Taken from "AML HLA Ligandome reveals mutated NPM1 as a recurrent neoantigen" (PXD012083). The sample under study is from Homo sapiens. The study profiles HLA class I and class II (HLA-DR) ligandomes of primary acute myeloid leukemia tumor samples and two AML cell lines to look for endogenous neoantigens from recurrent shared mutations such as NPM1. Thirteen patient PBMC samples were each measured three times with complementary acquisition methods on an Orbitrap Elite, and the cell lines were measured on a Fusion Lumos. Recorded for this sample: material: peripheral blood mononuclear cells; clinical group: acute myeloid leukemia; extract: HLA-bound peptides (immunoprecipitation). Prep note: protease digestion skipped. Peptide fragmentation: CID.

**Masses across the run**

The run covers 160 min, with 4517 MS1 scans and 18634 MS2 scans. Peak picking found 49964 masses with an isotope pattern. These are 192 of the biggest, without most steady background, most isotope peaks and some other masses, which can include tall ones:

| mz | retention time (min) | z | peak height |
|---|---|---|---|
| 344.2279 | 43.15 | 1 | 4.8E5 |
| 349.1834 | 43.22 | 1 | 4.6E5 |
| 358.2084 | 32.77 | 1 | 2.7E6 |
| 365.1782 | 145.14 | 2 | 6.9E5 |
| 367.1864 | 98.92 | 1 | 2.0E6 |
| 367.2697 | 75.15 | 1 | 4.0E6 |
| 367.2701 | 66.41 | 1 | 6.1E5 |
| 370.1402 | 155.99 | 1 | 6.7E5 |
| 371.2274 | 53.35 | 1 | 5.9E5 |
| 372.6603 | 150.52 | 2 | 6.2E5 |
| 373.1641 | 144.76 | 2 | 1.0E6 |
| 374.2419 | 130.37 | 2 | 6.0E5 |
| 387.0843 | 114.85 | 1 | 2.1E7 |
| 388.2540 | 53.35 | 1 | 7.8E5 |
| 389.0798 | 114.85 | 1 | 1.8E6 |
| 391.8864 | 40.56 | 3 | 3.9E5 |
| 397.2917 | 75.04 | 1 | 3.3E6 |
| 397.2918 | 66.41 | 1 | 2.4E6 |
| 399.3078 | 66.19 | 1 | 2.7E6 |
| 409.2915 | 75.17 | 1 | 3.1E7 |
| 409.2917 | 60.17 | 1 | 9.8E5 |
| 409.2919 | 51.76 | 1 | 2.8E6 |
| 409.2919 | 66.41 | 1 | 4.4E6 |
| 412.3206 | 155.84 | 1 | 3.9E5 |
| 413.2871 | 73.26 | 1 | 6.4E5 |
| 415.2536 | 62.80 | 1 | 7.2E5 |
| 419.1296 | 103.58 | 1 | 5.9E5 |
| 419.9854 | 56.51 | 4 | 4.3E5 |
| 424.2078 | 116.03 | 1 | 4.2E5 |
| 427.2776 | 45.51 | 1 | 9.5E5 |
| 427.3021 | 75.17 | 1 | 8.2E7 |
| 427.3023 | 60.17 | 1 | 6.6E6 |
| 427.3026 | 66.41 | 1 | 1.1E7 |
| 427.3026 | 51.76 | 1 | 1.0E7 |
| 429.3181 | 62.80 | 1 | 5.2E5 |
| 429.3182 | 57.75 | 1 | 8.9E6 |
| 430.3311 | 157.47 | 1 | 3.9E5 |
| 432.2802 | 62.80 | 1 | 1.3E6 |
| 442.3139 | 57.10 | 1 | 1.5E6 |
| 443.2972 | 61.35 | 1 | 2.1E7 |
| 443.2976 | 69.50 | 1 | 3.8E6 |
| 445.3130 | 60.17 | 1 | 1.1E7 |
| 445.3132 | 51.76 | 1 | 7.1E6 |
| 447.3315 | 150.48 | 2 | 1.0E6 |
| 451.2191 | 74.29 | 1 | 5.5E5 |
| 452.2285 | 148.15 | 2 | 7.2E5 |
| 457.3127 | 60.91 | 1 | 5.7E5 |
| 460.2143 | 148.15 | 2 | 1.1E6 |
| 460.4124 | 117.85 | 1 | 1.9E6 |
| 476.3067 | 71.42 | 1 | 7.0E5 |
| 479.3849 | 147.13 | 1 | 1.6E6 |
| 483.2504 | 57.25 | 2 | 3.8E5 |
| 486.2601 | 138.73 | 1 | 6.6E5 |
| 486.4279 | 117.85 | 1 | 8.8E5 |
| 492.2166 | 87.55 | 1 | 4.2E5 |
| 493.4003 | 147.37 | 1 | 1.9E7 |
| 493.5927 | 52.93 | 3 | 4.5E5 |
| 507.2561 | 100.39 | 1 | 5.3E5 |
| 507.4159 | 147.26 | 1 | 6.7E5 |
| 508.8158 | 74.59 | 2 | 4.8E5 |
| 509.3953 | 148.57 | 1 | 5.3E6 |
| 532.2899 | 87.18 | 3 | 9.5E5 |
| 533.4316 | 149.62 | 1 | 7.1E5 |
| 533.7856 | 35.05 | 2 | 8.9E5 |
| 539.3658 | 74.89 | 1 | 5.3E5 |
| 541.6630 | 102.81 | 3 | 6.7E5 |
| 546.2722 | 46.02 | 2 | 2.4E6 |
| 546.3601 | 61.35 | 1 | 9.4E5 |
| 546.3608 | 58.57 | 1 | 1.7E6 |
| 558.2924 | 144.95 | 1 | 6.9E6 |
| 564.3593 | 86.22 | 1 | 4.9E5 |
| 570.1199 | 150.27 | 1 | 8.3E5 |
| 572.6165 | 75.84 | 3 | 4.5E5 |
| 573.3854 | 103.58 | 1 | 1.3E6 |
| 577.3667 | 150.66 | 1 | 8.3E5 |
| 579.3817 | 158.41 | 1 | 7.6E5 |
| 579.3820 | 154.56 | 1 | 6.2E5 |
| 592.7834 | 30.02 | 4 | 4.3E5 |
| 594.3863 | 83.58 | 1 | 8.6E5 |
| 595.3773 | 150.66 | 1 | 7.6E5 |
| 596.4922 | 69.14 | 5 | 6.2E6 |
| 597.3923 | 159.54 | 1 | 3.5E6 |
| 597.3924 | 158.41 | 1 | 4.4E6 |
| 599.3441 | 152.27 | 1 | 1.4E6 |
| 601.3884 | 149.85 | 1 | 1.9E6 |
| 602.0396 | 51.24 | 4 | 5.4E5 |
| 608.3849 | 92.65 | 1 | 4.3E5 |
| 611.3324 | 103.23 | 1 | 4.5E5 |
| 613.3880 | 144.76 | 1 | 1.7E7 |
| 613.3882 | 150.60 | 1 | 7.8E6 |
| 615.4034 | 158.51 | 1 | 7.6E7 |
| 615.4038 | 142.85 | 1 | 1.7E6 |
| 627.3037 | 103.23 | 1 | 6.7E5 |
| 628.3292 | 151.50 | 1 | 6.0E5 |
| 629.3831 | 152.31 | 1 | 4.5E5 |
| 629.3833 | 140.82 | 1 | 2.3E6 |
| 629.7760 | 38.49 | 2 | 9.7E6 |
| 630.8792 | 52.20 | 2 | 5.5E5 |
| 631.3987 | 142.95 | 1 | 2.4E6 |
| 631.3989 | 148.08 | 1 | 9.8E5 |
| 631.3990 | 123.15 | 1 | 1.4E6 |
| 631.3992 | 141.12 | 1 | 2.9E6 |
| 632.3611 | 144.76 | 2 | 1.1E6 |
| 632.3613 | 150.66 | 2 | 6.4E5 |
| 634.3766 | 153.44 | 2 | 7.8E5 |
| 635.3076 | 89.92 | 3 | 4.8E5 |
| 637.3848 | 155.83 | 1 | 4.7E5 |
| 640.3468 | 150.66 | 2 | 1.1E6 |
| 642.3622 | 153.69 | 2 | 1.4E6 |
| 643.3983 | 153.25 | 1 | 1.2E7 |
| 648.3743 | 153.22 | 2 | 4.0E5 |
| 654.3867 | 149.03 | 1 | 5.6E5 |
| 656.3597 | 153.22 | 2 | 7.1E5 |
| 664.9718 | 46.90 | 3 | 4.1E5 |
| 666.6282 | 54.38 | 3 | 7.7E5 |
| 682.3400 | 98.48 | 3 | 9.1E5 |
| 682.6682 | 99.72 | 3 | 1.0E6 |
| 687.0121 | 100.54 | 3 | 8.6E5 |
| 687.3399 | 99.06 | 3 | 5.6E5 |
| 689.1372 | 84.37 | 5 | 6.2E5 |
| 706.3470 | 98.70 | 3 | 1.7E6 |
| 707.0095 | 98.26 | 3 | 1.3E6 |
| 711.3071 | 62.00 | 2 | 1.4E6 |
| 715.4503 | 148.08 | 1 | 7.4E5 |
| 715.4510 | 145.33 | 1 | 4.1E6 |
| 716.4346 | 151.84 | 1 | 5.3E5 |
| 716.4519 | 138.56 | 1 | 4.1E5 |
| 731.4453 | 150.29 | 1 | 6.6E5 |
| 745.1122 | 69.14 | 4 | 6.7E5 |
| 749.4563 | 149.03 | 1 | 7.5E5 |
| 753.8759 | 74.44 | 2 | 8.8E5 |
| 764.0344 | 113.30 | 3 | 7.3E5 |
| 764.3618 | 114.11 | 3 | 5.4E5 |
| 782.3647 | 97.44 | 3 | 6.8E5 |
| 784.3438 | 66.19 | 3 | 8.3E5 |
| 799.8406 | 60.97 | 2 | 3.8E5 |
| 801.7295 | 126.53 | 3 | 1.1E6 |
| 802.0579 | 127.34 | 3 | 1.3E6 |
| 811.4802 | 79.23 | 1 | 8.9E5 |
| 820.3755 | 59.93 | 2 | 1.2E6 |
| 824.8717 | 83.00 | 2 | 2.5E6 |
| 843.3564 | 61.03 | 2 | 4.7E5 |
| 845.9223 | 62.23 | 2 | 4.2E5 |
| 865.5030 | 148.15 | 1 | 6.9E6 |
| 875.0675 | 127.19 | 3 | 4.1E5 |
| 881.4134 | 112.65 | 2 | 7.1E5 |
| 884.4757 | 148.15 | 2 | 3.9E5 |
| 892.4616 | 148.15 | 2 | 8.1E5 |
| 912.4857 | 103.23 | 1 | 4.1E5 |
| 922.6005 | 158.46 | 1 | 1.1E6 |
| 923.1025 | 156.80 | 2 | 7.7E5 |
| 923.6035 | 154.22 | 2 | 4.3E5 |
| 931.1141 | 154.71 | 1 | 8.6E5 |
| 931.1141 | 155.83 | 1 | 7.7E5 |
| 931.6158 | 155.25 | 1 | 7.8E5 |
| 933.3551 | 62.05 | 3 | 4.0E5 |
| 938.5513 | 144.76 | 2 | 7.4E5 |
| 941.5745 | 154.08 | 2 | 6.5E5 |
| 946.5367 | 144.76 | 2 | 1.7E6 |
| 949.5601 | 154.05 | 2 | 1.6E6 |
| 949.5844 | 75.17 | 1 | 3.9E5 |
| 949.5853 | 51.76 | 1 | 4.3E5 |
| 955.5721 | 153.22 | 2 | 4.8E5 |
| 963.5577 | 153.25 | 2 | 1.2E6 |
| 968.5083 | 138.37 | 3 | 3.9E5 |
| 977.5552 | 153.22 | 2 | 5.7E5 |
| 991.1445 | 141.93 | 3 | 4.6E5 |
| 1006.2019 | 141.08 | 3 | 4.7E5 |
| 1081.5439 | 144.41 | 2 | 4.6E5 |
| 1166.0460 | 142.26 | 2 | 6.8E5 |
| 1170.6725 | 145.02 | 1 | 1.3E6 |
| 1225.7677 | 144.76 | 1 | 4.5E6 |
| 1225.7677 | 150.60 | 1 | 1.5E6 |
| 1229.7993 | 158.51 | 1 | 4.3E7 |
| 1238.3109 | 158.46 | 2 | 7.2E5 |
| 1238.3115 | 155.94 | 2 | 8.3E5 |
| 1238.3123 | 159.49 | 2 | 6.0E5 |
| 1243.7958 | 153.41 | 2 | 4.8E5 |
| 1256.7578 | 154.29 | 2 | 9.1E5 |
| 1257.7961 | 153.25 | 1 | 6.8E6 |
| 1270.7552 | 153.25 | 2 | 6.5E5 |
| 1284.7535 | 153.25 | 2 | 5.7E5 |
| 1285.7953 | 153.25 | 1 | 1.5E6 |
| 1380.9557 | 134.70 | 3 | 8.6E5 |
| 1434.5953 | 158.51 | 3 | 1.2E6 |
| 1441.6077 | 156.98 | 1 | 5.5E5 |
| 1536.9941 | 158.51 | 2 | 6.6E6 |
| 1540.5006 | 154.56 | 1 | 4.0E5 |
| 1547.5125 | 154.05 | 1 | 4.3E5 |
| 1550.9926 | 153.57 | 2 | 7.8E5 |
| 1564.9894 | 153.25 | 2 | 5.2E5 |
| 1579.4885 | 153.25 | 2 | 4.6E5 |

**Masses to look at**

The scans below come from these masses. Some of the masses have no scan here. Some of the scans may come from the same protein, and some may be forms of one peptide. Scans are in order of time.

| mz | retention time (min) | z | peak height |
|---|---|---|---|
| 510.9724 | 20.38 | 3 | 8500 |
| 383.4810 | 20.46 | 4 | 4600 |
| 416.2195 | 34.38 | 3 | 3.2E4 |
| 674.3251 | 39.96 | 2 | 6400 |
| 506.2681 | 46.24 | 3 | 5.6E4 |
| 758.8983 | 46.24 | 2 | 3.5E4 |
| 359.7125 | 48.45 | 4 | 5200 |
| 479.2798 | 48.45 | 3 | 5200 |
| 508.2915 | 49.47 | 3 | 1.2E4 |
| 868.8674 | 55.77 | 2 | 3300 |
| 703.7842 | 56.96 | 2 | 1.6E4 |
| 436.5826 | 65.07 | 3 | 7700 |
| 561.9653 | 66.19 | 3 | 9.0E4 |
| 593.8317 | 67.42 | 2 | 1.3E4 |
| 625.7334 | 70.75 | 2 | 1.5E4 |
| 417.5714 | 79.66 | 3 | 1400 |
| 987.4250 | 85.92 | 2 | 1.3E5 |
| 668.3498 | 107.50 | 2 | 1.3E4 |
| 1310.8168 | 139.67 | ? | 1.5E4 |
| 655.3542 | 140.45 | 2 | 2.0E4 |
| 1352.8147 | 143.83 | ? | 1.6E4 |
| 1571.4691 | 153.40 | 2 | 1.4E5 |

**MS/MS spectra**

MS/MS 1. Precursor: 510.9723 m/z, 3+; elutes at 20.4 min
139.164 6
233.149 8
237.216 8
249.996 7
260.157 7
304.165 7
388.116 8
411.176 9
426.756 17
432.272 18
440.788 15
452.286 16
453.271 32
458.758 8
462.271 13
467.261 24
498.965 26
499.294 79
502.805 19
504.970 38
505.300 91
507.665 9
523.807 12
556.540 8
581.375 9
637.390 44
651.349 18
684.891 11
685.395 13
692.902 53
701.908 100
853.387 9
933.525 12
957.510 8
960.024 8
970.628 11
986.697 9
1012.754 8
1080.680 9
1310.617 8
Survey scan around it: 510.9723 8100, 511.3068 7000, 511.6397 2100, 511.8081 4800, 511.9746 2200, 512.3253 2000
Fragment assignments: 432.272 b(8)-17^2, 440.788 b(8)^2, 458.758 y(9)-17^2, 467.261 y(9)^2, 504.970 p-18^3, 505.300 p-17^3, 523.807 y(10)^2, 581.375 b(5)-17, 637.390 y(12)^2, 651.349 y(6), 692.902 b(13)^2, 701.908 y(13)^2, 933.525 y(9)
Hits:
1. KEVKLPGKGKSTMK [90%]
Protein: Heterochromatin protein 1-binding protein 3 (HP1BP3, Q5SSJ5)

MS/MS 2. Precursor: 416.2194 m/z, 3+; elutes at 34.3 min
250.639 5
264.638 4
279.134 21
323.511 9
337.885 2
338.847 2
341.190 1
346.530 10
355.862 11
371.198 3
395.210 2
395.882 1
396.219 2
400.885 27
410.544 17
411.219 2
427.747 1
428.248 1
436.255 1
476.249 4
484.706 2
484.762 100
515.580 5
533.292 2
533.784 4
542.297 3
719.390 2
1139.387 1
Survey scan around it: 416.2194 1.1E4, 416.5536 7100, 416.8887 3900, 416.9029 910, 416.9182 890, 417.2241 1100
Fragment assignments: 264.638 b(4)^2, 279.134 y(2), 371.198 b(6)^2, 410.544 p-17^3, 427.747 b(7)^2, 428.248 b(7)^2 13C, 476.249 b(8)-17^2, 484.762 b(8)^2, 533.292 b(9)^2, 533.784 y(9)-17^2, 542.297 y(9)^2, 719.390 y(6)
Hits:
1. YRAHGRINPY [99%]
Protein: Large ribosomal subunit protein uL22 (RPL17, P18621)

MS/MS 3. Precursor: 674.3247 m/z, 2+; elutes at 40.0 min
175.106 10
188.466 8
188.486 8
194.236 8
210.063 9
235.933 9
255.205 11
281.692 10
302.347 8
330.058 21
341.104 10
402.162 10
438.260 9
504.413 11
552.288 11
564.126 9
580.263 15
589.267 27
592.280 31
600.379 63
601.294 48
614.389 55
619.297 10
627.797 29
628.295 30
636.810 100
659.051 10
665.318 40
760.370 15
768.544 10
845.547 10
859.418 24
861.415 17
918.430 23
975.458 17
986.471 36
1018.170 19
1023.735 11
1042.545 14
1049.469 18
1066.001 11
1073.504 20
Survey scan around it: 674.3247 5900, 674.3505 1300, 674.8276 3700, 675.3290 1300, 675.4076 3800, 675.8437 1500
Fragment assignments: no ion series assigned
Hits: not identified

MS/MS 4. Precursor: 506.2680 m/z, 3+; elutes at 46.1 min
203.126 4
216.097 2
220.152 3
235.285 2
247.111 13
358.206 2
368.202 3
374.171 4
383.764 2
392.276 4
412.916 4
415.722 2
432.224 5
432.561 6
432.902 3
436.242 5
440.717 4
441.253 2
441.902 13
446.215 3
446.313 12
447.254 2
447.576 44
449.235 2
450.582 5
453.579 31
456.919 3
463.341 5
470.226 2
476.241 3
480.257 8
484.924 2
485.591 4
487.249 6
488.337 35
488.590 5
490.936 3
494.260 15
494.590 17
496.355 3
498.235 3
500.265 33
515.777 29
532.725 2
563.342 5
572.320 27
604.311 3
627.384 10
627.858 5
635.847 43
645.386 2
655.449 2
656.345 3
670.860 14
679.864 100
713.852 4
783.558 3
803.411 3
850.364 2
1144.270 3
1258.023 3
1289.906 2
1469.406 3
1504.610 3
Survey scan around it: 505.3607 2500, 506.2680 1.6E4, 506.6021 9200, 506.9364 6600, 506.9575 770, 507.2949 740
Fragment assignments: 216.097 internal-SQ, 247.111 y(2), 358.206 internal-KQT, 374.171 b(4), 453.579 y(12)^3, 470.226 b(5)-17, 480.257 y(8)^2, 487.249 b(5), 500.265 p-18^3, 515.777 y(9)^2, 572.320 y(10)^2, 604.311 y(5), 635.847 b(12)^2, 670.860 y(12)-18^2, 679.864 y(12)^2, 803.411 y(7)
Hits:
1. SASQLARAQKQTPM [99%]
Protein: Heterochromatin protein 1-binding protein 3 (HP1BP3, Q5SSJ5)

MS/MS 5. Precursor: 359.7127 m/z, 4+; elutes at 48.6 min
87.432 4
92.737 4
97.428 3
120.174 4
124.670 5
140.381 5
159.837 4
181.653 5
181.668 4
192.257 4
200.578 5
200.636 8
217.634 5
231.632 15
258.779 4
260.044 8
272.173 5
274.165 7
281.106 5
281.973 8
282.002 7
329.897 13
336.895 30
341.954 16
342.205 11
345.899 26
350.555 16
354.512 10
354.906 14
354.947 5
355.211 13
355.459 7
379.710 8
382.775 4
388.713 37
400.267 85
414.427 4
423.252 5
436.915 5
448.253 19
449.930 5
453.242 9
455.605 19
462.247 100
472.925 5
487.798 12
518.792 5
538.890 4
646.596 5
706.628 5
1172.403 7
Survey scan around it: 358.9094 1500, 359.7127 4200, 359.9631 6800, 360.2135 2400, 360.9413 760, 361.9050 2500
Fragment assignments: 200.636 y(3)^2, 231.632 b(4)^2, 341.954 y(12)^4, 342.205 y(12)^4 13C, 355.211 p-18^4, 355.459 p-17^4, 379.710 b(8)-18^2, 388.713 b(8)^2, 400.267 y(3), 423.252 y(11)^3, 453.242 b(9)-18^2, 455.605 y(12)^3, 462.247 b(9)^2, 487.798 y(9)^2, 518.792 b(10)^2
Hits:
1. APRHGSLGFLPRK [98%]
Protein: Large ribosomal subunit protein uL3 (RPL3, P39023)

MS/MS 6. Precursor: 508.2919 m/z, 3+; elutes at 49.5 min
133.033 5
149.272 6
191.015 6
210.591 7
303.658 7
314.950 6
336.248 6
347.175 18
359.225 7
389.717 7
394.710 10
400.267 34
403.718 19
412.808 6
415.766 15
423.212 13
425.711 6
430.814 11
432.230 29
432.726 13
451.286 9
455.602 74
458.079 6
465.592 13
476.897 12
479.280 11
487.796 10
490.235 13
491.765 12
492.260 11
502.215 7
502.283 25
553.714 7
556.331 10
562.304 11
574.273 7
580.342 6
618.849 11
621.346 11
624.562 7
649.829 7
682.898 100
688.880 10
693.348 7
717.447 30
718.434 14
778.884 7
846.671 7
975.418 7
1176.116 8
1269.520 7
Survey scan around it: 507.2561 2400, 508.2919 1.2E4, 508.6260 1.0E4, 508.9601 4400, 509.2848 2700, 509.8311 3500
Compared with scan 5, the neutral mass is about 87.03 Da heavier. The peaks in common include that scan's y(3), y(9)^2 and y(12)^3. Moved by the same mass, divided by the ion's charge: scan 5's b(8)^2 to 432.230 (b(9)^2 here), b(10)^2 to 562.304 (b(11)^2 here).
Fragment assignments: 303.658 b(6)^2, 347.175 b(7)^2, 359.225 y(6)^2, 394.710 b(8)-18^2, 400.267 y(3), 403.718 b(8)^2, 415.766 y(7)^2, 432.230 b(9)^2, 455.602 y(12)^3, 479.280 y(9)-17^2, 487.796 y(9)^2, 502.283 p-18^3, 556.331 y(10)^2, 562.304 b(11)^2, 682.898 y(12)^2, 688.880 b(13)^2, 693.348 b(7), 717.447 y(6)
Hits:
1. SAPRHGSLGFLPRK [99%]
Protein: Large ribosomal subunit protein uL3 (RPL3, P39023)

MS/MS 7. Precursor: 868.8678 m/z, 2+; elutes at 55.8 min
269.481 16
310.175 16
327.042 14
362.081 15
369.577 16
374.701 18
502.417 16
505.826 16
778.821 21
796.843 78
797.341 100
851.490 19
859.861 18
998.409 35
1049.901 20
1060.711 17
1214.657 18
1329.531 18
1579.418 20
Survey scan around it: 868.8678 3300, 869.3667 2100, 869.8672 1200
Fragment assignments: no ion series assigned
Hits: no confident match

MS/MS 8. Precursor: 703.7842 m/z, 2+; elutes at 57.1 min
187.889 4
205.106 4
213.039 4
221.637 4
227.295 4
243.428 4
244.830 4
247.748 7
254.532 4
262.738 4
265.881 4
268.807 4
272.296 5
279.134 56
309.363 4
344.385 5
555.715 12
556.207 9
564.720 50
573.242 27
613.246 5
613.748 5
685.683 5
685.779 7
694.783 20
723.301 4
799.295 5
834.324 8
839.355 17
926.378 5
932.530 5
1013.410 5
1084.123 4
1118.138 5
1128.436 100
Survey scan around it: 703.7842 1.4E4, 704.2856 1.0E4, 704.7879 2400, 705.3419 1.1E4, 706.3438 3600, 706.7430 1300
Fragment assignments: 279.134 y(2), 555.715 b(9)-18^2, 564.720 b(9)^2, 573.242 b(4), 613.246 b(10)^2, 613.748 b(10)^2 13C, 694.783 p-18^2, 834.324 y(7), 926.378 b(7), 1013.410 b(8), 1128.436 b(9)
Hits:
1. RDWDEHSSDPY [99%]
Protein: Serrate RNA effector molecule homolog (SRRT, Q9BXP5)

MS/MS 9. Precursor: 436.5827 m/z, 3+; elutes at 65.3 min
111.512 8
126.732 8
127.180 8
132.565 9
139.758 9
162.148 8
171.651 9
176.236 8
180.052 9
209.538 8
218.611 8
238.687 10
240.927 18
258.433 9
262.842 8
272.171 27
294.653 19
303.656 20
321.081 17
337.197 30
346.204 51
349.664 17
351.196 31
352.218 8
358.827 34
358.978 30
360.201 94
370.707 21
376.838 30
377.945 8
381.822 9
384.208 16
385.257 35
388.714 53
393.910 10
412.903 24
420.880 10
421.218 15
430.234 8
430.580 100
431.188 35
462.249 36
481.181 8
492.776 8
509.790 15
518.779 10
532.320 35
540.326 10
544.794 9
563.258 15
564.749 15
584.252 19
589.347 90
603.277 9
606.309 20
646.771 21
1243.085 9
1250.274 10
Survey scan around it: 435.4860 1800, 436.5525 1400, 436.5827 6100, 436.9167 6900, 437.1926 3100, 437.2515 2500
Compared with scan 5, this peptide measures about 128.10 Da lighter. The peaks in common include scan 5's b(8)^2 and b(10)^2. Moved by the same mass, divided by the ion's charge: that scan's y(3) to 272.171 (y(2) here), y(12)^3 to 412.903 (y(11)^3 here).
Fragment assignments: 272.171 y(2), 294.653 b(6)-18^2, 303.656 b(6)^2, 351.196 b(7)-18^2, 360.201 b(7)^2, 385.257 y(3), 388.714 b(8)^2, 412.903 y(11)^3, 430.580 p-18^3, 462.249 b(4), 509.790 b(10)-18^2, 518.779 b(10)^2, 532.320 y(4), 589.347 y(5), 606.309 b(6)
Hits:
1. APRHGSLGFLPR [99%]
Protein: Large ribosomal subunit protein uL3 (RPL3, P39023)

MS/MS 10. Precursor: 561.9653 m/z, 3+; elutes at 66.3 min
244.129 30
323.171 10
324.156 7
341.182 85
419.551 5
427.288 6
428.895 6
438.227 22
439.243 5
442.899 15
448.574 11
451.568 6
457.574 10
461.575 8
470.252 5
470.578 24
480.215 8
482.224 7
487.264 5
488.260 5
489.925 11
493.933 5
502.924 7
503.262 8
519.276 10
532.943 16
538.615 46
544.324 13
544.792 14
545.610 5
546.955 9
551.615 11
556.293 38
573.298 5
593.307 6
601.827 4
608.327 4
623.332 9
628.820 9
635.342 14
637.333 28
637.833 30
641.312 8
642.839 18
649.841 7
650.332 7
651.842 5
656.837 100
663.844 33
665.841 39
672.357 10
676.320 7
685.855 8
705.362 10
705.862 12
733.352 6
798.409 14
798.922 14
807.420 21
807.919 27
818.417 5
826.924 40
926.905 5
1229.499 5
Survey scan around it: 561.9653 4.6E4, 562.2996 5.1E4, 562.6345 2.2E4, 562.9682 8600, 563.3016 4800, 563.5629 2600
Fragment assignments: 244.129 y(3), 323.171 b(3), 341.182 y(4), 556.293 p-17^3, 637.333 y(7)
Hits:
1. PQPPPPPPPAAAQPPPGA [90%]
Protein: Striatin-interacting protein 1 (STRIP1, Q5VSL9)

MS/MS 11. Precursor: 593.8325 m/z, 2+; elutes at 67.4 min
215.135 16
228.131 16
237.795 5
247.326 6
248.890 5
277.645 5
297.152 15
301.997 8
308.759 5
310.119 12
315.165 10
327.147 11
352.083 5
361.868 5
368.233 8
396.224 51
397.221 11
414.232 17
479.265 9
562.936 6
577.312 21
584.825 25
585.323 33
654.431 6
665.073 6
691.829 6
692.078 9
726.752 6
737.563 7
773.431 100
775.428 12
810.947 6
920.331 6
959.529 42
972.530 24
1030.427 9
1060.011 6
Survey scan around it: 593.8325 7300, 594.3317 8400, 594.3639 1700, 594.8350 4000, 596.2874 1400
Fragment assignments: 215.135 y(2), 228.131 b(2), 297.152 b(3)-18, 315.165 b(3), 396.224 b(4)-18, 414.232 b(4), 584.825 p-18^2, 585.323 p-17^2, 773.431 y(8), 959.529 y(10), 972.530 b(10)
Hits:
1. VQSVPGAHPVPV [90%]
Protein: Protein PML (PML, P29590)

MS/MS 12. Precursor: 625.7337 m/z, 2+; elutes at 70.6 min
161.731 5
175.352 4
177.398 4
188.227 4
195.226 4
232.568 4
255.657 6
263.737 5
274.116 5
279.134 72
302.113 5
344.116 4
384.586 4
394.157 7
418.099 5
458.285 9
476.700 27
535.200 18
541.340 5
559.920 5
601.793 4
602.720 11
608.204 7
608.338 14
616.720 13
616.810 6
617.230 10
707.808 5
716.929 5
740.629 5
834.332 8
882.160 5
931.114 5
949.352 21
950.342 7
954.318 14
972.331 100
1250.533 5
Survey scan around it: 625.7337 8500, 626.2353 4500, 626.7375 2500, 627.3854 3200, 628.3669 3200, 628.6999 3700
Against scan 8, the neutral mass is about 156.10 Da lighter. Recurring here: that scan's y(2) and y(7). Shifted by that mass, divided by the ion's charge: scan 8's b(9) to 972.331 (b(8) here), b(10)^2 to 535.200 (b(9)^2 here).
Fragment assignments: 274.116 a(2), 279.134 y(2), 302.113 b(2), 394.157 y(3), 535.200 b(9)^2, 834.332 y(7), 949.352 y(8), 954.318 b(8)-18, 972.331 b(8)
Hits:
1. DWDEHSSDPY [99%]
Protein: Serrate RNA effector molecule homolog (SRRT, Q9BXP5)

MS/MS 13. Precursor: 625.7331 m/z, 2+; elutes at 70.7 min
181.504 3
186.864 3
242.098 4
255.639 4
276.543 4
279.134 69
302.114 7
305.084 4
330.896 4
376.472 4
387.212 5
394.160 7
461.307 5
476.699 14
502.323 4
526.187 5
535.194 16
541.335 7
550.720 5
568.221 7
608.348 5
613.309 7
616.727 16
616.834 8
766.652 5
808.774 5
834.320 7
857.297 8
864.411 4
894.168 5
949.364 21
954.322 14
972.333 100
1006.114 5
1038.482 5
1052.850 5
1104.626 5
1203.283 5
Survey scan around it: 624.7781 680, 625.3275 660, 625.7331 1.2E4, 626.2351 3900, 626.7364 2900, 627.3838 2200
The same precursor as scan 12 and at about the same time. Shared peaks include scan 12's b(2), b(8), b(9)^2, y(2), y(3), y(7) and y(8).
Fragment assignments: 279.134 y(2), 302.114 b(2), 394.160 y(3), 526.187 b(9)-18^2, 535.194 b(9)^2, 568.221 y(5), 616.727 p-18^2, 834.320 y(7), 857.297 b(7), 949.364 y(8), 954.322 b(8)-18, 972.333 b(8)
Hits:
1. DWDEHSSDPY [99%]
Protein: Serrate RNA effector molecule homolog (SRRT, Q9BXP5)

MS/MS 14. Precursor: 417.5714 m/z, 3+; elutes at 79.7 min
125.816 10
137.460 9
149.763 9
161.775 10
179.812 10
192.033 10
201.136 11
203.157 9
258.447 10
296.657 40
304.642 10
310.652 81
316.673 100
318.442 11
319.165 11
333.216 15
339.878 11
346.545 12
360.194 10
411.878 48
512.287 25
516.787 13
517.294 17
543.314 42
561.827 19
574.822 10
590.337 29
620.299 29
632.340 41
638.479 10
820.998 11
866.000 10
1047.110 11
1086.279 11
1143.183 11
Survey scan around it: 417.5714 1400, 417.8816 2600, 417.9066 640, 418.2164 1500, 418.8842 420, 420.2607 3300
Fragment assignments: no ion series assigned
Hits: no reliable match

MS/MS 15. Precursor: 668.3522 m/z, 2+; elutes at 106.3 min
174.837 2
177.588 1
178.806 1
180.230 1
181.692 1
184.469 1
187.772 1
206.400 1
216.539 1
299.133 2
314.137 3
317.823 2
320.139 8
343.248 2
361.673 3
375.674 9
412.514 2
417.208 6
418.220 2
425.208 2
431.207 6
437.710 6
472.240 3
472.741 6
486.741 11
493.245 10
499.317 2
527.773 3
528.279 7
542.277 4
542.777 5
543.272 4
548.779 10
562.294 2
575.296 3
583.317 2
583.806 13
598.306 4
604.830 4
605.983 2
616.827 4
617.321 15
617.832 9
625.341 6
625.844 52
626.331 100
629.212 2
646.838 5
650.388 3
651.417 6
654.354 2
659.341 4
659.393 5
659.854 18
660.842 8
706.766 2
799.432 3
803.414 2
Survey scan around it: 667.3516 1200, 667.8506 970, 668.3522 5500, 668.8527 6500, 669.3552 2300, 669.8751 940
Fragment assignments: no ion series assigned
Hits: not identified

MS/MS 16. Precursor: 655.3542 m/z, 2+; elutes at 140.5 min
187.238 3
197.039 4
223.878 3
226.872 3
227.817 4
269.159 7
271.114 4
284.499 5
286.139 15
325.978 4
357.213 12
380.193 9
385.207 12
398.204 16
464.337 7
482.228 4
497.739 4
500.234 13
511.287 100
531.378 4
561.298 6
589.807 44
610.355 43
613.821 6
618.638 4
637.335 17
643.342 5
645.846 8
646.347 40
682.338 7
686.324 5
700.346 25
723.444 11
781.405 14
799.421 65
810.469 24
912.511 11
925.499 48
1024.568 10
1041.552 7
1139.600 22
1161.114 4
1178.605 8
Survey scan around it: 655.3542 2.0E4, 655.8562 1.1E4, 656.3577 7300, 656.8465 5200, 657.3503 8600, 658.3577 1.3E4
Fragment assignments: 269.159 y(2), 286.139 b(3), 357.213 a(4), 380.193 y(3)-18, 385.207 b(4), 398.204 y(3), 482.228 b(5)-18, 500.234 b(5), 511.287 y(4), 561.298 y(10)-18^2, 589.807 b(11)^2, 610.355 y(5), 646.347 p-18^2, 682.338 b(7)-18, 700.346 b(7), 723.444 y(6), 781.405 b(8)-18, 799.421 b(8), 810.469 y(7), 912.511 b(9), 925.499 y(8), 1024.568 y(9), 1041.552 b(10), 1139.600 y(10), 1178.605 b(11)
Hits:
1. GLDVDSLVIEHI [99%]
Protein: Large ribosomal subunit protein uL22 (RPL17, P18621)

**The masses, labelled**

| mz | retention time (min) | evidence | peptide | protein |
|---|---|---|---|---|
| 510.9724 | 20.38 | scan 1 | KEVKLPGKGKSTMK | HP1BP3 |
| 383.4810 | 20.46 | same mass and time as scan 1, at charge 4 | KEVKLPGKGKSTMK | HP1BP3 |
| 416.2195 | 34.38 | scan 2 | YRAHGRINPY | RPL17 |
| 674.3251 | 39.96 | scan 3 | unlabelled | - |
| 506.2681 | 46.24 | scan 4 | SASQLARAQKQTPM | HP1BP3 |
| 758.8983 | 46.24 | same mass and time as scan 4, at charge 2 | SASQLARAQKQTPM | HP1BP3 |
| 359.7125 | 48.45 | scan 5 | APRHGSLGFLPRK | RPL3 |
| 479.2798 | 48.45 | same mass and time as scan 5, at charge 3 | APRHGSLGFLPRK | RPL3 |
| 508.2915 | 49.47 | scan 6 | SAPRHGSLGFLPRK | RPL3 |
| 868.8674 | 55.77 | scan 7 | unlabelled | - |
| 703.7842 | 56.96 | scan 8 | RDWDEHSSDPY | SRRT |
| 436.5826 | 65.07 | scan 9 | APRHGSLGFLPR | RPL3 |
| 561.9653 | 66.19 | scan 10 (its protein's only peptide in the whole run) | PQPPPPPPPAAAQPPPGA | STRIP1 (rests on one peptide) |
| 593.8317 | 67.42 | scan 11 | VQSVPGAHPVPV | PML |
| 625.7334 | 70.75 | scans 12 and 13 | DWDEHSSDPY | SRRT |
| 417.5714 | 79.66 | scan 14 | unlabelled | - |
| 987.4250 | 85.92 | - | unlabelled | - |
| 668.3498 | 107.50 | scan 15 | unlabelled | - |
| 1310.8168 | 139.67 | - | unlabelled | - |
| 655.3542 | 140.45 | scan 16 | GLDVDSLVIEHI | RPL17 |
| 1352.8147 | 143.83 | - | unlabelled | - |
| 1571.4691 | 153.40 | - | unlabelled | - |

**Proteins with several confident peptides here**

- Scans 1 and 4: 2 peptides of Heterochromatin protein 1-binding protein 3 (HP1BP3, Q5SSJ5). These scans cover residues 140-153 and 533-546 of its 553 residues.
- Scans 2 and 16: 2 peptides of Large ribosomal subunit protein uL22 (RPL17, P18621). These scans cover residues 106-117 and 130-139 of its 184 residues.
- Scans 5, 6 and 9: 3 peptides of Large ribosomal subunit protein uL3 (RPL3, P39023). These scans cover residues 7-20 of its 403 residues.
- Scans 8, 12 and 13: 2 peptides of Serrate RNA effector molecule homolog (SRRT, Q9BXP5). These scans cover residues 82-92 of its 876 residues.